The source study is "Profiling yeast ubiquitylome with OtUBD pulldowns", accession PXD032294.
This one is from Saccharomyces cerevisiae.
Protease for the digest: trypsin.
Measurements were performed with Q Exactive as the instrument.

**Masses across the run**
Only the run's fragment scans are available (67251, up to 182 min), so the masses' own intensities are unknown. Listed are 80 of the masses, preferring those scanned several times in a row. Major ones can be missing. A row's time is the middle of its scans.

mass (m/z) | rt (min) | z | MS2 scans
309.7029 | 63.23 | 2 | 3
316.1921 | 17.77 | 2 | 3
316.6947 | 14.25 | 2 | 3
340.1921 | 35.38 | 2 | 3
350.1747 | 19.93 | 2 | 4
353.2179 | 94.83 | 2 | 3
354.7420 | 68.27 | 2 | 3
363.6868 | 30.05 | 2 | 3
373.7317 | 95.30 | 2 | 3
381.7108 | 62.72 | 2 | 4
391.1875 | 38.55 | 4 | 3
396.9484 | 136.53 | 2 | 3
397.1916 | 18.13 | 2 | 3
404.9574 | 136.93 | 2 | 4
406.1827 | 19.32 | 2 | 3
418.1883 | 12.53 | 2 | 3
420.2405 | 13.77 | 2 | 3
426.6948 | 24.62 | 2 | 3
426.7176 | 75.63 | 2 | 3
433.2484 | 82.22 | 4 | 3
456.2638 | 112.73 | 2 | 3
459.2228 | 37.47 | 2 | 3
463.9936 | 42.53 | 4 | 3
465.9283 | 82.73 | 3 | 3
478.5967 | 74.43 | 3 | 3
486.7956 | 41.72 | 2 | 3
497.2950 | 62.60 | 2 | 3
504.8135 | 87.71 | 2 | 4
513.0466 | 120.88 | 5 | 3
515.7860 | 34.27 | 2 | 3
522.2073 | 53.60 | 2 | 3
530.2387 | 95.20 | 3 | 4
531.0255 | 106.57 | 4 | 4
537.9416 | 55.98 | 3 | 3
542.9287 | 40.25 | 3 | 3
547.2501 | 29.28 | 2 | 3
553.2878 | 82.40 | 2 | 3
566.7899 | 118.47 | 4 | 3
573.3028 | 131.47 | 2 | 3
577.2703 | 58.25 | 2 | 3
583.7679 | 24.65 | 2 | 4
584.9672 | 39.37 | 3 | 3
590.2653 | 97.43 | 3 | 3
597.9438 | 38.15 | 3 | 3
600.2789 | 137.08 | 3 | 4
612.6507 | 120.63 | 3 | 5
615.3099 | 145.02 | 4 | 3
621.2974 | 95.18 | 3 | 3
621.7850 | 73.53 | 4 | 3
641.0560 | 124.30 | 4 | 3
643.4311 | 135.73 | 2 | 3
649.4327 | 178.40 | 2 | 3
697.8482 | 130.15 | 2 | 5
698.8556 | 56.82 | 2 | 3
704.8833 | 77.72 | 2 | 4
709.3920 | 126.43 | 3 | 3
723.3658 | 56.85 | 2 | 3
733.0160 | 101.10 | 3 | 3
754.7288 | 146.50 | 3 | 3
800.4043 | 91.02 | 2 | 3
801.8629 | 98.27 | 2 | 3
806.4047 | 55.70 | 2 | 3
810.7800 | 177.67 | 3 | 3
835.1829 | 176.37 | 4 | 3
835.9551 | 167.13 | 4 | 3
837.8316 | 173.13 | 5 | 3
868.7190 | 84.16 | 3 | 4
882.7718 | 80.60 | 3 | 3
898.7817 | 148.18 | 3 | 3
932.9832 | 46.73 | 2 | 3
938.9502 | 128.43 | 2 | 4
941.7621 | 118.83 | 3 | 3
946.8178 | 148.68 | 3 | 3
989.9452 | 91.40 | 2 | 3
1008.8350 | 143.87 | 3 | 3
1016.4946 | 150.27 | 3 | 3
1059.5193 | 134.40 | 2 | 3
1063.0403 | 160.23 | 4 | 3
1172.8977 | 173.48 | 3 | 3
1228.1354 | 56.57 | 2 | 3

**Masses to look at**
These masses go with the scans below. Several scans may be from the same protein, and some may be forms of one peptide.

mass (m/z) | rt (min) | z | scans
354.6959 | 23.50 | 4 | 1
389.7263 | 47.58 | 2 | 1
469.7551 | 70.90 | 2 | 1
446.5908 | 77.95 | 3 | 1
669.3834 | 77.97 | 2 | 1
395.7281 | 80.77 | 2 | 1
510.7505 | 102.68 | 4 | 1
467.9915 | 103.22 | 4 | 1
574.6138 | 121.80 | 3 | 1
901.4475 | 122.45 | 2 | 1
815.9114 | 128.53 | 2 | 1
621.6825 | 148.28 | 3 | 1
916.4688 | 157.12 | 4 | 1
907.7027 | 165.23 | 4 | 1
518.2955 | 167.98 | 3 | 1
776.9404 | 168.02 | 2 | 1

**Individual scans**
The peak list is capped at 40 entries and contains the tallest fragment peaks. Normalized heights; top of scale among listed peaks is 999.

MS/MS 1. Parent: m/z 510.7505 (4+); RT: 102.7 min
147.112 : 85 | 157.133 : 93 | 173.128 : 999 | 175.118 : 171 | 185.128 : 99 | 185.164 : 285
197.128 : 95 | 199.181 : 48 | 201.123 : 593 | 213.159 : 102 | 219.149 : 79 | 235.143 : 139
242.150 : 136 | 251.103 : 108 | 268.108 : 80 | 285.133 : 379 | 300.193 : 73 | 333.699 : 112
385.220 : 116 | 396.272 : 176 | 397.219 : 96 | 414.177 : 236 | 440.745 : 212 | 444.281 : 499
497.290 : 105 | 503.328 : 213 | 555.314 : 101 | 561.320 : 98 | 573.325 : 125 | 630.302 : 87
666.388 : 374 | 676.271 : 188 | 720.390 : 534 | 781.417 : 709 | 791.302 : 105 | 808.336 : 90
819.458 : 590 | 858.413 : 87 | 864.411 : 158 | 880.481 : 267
Best hit: FHEFDDQGALVDYSLKR (99%)
Peak assignments: 175.118 y1; 503.328 y4; 666.388 y5; 333.699 y5++; 781.417 y6; 880.481 y7; 440.745 y7++; 497.290 y8++; 561.320 y10++; 285.133 b2; 414.177 b3; 676.271 b5; 791.302 b6; 242.150 int GAL

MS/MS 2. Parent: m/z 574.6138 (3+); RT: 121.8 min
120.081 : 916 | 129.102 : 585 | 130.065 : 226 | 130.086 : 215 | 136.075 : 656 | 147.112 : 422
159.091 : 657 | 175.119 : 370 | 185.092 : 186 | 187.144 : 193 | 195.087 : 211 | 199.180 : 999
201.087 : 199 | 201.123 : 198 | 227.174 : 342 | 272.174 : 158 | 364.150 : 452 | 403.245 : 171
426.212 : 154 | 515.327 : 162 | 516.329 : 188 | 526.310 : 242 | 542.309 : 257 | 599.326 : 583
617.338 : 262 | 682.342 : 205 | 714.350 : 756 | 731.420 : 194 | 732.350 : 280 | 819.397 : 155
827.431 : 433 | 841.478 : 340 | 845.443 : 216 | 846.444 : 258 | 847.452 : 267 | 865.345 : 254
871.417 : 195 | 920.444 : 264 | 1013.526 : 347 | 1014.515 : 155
Best hit: KFHLPSFDEDDLMK (60%)
Peak assignments: 147.112 y1; 865.345 y7; 526.310 b4; 129.102 y1-H2O; 130.086 y1-NH3; 120.081 immonium F

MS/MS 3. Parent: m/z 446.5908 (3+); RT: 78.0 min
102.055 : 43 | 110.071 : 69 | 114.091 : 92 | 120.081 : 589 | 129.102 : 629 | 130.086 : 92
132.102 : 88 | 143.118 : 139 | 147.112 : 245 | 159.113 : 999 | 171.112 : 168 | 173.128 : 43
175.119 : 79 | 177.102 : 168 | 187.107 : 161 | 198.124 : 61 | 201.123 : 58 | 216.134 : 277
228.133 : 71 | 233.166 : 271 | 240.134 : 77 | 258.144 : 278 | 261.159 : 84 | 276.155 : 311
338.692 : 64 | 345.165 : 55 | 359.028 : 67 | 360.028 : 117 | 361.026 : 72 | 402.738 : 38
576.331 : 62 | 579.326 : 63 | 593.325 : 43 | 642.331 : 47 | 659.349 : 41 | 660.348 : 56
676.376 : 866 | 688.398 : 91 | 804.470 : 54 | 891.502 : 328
Best hit: SVFISKPYIQR (99%)
Peak assignments: 175.119 y1; 579.326 y4; 676.376 y5; 338.692 y5++; 804.470 y6; 402.738 y6++; 891.502 y7; 576.331 y9++; 187.107 b2; 659.349 y5-NH3; 159.113 a2; 173.128 int IS-CO; 198.124 int SK-H2O; 201.123 int IS; 216.134 int SK; 233.166 int FI-CO; 261.159 int FI; 120.081 immonium F

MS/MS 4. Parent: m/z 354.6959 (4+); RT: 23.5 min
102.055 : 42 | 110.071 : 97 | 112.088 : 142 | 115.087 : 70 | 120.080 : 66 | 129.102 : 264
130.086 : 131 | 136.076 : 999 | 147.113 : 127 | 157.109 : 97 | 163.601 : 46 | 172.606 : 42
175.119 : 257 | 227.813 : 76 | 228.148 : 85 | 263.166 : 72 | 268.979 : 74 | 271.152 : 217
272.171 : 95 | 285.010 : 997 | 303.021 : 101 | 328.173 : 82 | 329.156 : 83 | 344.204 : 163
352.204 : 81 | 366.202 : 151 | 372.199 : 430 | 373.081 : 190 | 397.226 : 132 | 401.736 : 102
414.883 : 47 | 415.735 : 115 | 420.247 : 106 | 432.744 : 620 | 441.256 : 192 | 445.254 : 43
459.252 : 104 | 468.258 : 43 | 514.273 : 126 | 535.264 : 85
Best hit: RNTYAERPRPR (99%)
Peak assignments: 175.119 y1; 272.171 y2; 263.166 y4++; 227.813 y5+++; 441.256 y7++; 271.152 b2; 372.199 b3; 535.264 b4; 157.109 y1-H2O; 397.226 y6-NH3++; 432.744 y7-NH3++; 514.273 y8-NH3++; 344.204 a3; 102.055 immonium E; 112.088 immonium R-NH3; 136.076 immonium Y

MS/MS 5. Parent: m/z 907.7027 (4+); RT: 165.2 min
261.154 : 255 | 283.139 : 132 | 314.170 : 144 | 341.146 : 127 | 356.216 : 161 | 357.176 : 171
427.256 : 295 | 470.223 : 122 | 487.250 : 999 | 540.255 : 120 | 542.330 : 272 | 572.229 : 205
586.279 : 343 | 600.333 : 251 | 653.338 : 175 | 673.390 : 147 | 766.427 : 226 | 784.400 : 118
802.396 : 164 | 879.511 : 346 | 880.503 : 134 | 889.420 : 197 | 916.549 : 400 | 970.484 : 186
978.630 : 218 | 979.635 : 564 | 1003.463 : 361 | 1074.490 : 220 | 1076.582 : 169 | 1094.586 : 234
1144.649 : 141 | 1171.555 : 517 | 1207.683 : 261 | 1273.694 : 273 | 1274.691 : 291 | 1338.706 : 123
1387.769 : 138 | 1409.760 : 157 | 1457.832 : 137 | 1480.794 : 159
Best hit: TGIMHLLLSQLMAASEKDWLSEPANSSDLPENK at M+2 (99%)
Peak assignments: 261.154 y2; 487.250 y4; 600.333 y5; 802.396 y7; 889.420 y8; 1003.463 y9; 1074.490 y10; 1171.555 y11; 586.279 y11++; 540.255 b5; 653.338 b6; 766.427 b7; 879.511 b8; 1094.586 b10; 1207.683 b11; 1338.706 b12; 1409.760 b13; 1480.794 b14; 970.484 b18++; 470.223 y4-NH3; 1076.582 b10-H2O; 283.139 int PAN; 341.146 int PEN; 572.229 int PANSSD

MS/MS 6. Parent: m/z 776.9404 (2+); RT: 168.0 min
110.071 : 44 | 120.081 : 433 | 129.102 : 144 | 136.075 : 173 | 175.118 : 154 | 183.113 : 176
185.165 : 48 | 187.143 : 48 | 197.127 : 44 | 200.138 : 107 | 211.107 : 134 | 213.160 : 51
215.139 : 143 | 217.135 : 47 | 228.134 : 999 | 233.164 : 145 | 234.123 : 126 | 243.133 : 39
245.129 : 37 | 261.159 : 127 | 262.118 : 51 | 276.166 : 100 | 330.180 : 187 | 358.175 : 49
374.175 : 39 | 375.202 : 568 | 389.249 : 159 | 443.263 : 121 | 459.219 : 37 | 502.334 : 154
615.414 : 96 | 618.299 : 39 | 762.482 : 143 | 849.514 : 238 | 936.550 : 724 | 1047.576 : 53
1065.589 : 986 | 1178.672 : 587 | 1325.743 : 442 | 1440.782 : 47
Best hit: INFLESSFLLLTR (99%)
Peak assignments: 175.118 y1; 276.166 y2; 389.249 y3; 502.334 y4; 615.414 y5; 762.482 y6; 849.514 y7; 936.550 y8; 1065.589 y9; 1178.672 y10; 1325.743 y11; 228.134 b2; 375.202 b3; 1047.576 y9-H2O; 211.107 b2-NH3; 358.175 b3-NH3; 200.138 a2; 187.143 int LT-CO; 197.127 int LT-H2O; 215.139 int LT; 233.164 int FL-CO; 234.123 int NF-CO; 243.133 int LE; 261.159 int FL; 262.118 int NF; 120.081 immonium F

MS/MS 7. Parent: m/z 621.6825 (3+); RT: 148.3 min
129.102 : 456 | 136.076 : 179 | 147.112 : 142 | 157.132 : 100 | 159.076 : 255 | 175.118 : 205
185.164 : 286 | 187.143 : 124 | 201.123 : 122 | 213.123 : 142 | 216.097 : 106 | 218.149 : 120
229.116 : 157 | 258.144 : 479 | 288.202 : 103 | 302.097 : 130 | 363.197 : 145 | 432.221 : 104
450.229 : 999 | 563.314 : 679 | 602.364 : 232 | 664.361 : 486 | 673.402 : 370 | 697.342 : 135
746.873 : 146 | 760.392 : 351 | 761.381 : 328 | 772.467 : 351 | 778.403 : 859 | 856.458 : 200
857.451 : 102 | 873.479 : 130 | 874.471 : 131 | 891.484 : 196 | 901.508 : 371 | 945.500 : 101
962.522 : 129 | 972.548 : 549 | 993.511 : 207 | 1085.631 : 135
Best hit: KIFNVAVEALNTISSTR (99%)
Peak assignments: 175.118 y1; 363.197 y3; 450.229 y4; 563.314 y5; 664.361 y6; 778.403 y7; 891.484 y8; 962.522 y9; 602.364 b5; 673.402 b6; 772.467 b7; 901.508 b8; 972.548 b9; 1085.631 b10; 432.221 y4-H2O; 760.392 y7-H2O; 761.381 y7-NH3; 873.479 y8-H2O; 945.500 y9-NH3; 201.123 int IS; 216.097 int NT; 229.116 int VE

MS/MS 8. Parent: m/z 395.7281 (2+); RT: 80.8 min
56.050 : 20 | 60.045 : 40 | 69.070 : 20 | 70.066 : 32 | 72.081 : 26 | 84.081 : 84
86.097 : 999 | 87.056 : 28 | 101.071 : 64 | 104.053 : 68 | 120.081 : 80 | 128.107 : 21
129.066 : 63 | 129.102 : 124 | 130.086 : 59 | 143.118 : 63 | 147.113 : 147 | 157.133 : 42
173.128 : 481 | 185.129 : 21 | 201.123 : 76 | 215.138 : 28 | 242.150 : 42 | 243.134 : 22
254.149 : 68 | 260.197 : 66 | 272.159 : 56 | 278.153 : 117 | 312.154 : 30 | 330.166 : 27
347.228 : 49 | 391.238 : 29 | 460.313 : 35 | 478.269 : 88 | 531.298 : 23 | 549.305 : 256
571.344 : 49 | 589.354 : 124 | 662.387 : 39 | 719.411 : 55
Best hit: AGIASLMK (99%)
Peak assignments: 147.113 y1; 278.153 y2; 391.238 y3; 478.269 y4; 549.305 y5; 662.387 y6; 719.411 y7; 129.066 b2; 242.150 b3; 129.102 y1-H2O; 130.086 y1-NH3; 531.298 y5-H2O; 101.071 a2; 157.133 int IA-CO; 173.128 int SL-CO; 185.129 int IA; 201.123 int SL; 254.149 int IAS-H2O; 272.159 int IAS; 60.045 immonium S; 84.081 immonium K-NH3; 86.097 immonium L/I; 104.053 immonium M

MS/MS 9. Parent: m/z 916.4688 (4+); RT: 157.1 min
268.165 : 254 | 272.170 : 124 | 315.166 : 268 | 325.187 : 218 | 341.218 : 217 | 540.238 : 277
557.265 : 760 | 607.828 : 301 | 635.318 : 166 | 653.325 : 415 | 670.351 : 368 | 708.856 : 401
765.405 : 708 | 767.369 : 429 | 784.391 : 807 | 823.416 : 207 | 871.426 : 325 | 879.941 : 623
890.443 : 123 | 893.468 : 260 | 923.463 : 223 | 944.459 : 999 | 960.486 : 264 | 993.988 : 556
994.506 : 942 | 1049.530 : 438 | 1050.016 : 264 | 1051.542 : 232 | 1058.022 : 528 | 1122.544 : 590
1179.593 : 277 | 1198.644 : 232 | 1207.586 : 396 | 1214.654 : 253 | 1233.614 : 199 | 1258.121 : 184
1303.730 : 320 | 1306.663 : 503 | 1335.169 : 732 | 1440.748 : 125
Best hit: NQSNLINPLGPTGLEQVENDISDQVTVAGSGSRPR (99%)
Peak assignments: 272.170 y2; 1214.654 y12; 607.828 y12++; 708.856 y14++; 765.405 y15++; 879.941 y17++; 944.459 y18++; 993.988 y19++; 1058.022 y20++; 1122.544 y21++; 1207.586 y23++; 1258.121 y24++; 871.426 y25+++; 1335.169 y26++; 890.443 y26+++; 960.486 y28+++; 557.265 b5; 670.351 b6; 784.391 b7; 1051.542 b10; 1306.663 b13; 540.238 b5-NH3; 653.325 b6-NH3; 767.369 b7-NH3; 268.165 int PLG; 315.166 int SNL; 325.187 int INP; 341.218 int NLI

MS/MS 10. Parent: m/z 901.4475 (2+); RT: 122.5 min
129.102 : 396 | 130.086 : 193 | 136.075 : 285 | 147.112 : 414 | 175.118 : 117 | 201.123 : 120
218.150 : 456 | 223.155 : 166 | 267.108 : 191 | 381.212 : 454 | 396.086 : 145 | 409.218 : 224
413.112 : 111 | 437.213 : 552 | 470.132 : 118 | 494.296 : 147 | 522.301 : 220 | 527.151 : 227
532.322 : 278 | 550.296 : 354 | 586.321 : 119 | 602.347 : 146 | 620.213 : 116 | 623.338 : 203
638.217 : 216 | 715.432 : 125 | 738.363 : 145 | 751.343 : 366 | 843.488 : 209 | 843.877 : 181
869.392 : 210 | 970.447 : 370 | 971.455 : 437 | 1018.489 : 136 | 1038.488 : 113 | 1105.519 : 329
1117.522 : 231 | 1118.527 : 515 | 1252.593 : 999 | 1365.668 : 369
Best hit: GIEHIFSNENEPLFR (90%)
Peak assignments: 175.118 y1; 532.322 y4; 1018.489 y8; 1105.519 y9; 1252.593 y10; 1365.668 y11; 437.213 b4; 550.296 b5; 409.218 a4; 522.301 a5

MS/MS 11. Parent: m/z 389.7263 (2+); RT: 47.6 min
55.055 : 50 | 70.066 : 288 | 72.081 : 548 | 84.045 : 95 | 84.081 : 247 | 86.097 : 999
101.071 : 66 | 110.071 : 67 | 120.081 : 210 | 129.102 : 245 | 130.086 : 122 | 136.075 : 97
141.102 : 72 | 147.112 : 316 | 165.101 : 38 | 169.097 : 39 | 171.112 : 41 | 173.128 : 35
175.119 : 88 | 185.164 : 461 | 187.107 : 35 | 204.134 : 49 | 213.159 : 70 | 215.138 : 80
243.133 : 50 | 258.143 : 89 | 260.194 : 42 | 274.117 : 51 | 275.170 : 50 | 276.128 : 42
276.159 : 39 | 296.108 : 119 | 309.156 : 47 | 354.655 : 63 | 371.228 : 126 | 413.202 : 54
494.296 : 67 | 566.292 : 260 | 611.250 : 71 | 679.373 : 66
Best hit: VIGSFQK (98%)
Peak assignments: 147.112 y1; 275.170 y2; 566.292 y5; 679.373 y6; 213.159 b2; 129.102 y1-H2O; 130.086 y1-NH3; 258.143 y2-NH3; 185.164 a2; 171.112 int IG; 72.081 immonium V; 84.045 immonium Q-NH3; 84.081 immonium K-NH3; 86.097 immonium L/I; 101.071 immonium Q; 120.081 immonium F

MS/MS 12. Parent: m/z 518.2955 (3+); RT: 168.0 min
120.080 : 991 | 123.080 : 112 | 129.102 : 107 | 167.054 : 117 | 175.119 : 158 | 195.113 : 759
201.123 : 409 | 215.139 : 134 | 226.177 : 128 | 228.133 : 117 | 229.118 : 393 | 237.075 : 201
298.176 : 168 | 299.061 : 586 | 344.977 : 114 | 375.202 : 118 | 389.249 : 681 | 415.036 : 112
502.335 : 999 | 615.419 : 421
The same neutral mass as scan 6, at another charge and at about the same time. Shared peaks include that scan's b2, b3, y1, y3, y4 and y5.
Best hit: INFLESSFLLLTR (99%)
Peak assignments: 175.119 y1; 389.249 y3; 502.335 y4; 615.419 y5; 228.133 b2; 375.202 b3; 215.139 int LT; 120.080 immonium F

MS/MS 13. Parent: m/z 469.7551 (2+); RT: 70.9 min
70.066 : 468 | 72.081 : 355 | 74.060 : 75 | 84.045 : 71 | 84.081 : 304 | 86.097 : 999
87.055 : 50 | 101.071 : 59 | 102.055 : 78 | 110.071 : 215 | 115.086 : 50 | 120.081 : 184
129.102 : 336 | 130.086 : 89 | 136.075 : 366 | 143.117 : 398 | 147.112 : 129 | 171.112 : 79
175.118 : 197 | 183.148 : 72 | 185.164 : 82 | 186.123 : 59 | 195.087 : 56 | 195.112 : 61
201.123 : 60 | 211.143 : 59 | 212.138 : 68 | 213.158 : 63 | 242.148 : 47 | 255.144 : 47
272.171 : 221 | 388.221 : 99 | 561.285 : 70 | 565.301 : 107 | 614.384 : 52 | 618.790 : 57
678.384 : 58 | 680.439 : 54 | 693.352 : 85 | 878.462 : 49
Best hit: YPLLSM(ox)AK (98%)
Peak assignments: 147.112 y1; 565.301 y5; 678.384 y6; 388.221 y7++; 129.102 y1-H2O; 130.086 y1-NH3; 201.123 y2-NH3; 614.384 y6-CH4SO; 70.066 immonium P; 84.081 immonium K-NH3; 86.097 immonium L/I; 136.075 immonium Y

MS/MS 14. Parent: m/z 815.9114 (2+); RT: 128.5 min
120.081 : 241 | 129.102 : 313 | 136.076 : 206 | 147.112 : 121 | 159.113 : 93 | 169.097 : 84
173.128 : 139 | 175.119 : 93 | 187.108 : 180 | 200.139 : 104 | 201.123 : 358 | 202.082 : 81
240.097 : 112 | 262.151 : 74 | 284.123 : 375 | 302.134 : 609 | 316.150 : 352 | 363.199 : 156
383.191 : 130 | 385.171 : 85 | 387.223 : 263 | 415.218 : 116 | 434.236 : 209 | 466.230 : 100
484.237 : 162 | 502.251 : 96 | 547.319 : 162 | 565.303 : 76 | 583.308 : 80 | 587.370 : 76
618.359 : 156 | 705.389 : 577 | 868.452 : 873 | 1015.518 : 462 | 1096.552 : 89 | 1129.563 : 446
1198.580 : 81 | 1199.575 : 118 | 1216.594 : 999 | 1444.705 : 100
Best hit: VSDISNFYSALATSR (90%)
Peak assignments: 175.119 y1; 262.151 y2; 363.199 y3; 434.236 y4; 547.319 y5; 618.359 y6; 705.389 y7; 868.452 y8; 1015.518 y9; 1129.563 y10; 1216.594 y11; 1444.705 y13; 187.108 b2; 302.134 b3; 415.218 b4; 502.251 b5; 1198.580 y11-H2O; 1199.575 y11-NH3; 169.097 b2-H2O; 284.123 b3-H2O; 484.237 b5-H2O; 159.113 a2; 387.223 a4; 173.128 int IS-CO; 201.123 int IS; 202.082 int SN; 316.150 int SDI; 120.081 immonium F; 136.076 immonium Y

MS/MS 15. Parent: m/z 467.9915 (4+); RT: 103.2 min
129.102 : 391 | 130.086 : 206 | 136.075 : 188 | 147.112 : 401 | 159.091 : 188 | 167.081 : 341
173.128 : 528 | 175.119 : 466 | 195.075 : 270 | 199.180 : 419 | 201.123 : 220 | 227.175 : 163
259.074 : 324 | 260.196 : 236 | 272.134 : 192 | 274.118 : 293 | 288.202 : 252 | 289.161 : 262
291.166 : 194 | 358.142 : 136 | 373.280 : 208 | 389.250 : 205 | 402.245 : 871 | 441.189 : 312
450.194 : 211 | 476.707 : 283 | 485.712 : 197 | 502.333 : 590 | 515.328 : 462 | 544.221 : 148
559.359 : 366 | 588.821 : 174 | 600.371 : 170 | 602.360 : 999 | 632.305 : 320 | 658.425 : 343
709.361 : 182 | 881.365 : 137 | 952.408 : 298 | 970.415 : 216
Best hit: THFHSAMSAPSLSLLNR (90%)
Peak assignments: 175.119 y1; 289.161 y2; 402.245 y3; 515.328 y4; 602.360 y5; 450.194 b8++; 970.415 b9; 485.712 b9++; 272.134 y2-NH3; 881.365 b8-H2O; 441.189 b8-H2O++; 952.408 b9-H2O; 476.707 b9-H2O++

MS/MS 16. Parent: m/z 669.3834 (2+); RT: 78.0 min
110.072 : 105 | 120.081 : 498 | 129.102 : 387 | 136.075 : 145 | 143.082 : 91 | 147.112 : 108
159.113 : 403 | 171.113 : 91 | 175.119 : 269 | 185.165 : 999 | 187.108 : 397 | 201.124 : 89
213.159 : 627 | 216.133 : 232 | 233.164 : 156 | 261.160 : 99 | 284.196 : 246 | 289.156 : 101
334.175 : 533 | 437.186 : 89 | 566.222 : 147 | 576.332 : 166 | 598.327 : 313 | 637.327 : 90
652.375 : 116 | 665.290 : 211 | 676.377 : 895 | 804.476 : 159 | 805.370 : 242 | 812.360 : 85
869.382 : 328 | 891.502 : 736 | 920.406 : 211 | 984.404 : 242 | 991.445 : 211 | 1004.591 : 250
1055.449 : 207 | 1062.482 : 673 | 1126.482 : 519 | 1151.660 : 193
Same neutral mass as scan 3, in a different charge state and at about the same time. The peaks in common include that scan's b2, y1, y5, y6, y7 and y9++.
Best hit: SVFISKPYIQR (99%)
Peak assignments: 175.119 y1; 676.377 y5; 804.476 y6; 891.502 y7; 1004.591 y8; 1151.660 y9; 576.332 y9++; 187.108 b2; 334.175 b3; 159.113 a2; 120.081 immonium F; 136.075 immonium Y
Likely interfering peptide: IVAADGFVEM(ox)DR, charge 2, m/z 669.82; its peaks: 213.159 b2; 284.196 b3; 566.222 y4; 665.290 y5; 812.360 y6; 869.382 y7; 984.404 y8; 1055.449 y9; 1126.482 y10

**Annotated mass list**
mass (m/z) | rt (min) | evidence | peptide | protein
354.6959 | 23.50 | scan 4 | RNTYAERPRPR | TOM1
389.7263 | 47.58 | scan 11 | VIGSFQK | TOM1
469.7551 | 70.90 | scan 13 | YPLLSM(ox)AK | TOM1
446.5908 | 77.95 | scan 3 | SVFISKPYIQR | TOM1
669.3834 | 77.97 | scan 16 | SVFISKPYIQR | TOM1
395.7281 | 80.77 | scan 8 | AGIASLMK | TOM1
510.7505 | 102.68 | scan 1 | FHEFDDQGALVDYSLKR | TOM1
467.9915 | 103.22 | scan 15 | THFHSAMSAPSLSLLNR | TOM1
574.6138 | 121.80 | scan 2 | KFHLPSFDEDDLMK (uncertain) | TOM1, if the peptide is right
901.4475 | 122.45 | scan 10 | GIEHIFSNENEPLFR | TOM1
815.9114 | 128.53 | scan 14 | VSDISNFYSALATSR | TOM1
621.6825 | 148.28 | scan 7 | KIFNVAVEALNTISSTR | TOM1
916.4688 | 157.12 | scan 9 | NQSNLINPLGPTGLEQVENDISDQVTVAGSGSRPR | TOM1
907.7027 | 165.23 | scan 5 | TGIMHLLLSQLMAASEKDWLSEPANSSDLPENK at M+2 | TOM1
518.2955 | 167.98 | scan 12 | INFLESSFLLLTR | TOM1
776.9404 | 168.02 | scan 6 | INFLESSFLLLTR | TOM1

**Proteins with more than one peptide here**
- Scans 1, 3, 4, 5, 6, 7, 8, 9, 10, 11, 12, 13, 14, 15 and 16: 13 peptides of E3 ubiquitin-protein ligase TOM1 (TOM1, Q03280). These scans cover residues 1418-1425, 1444-1458, 1485-1491, 1495-1507, 1571-1587, 1610-1642, 1684-1694, 1852-1868, 2113-2127, 2144-2160, 2164-2198 and 2458-2476 of its 3268 residues. Scan 2 may belong here too.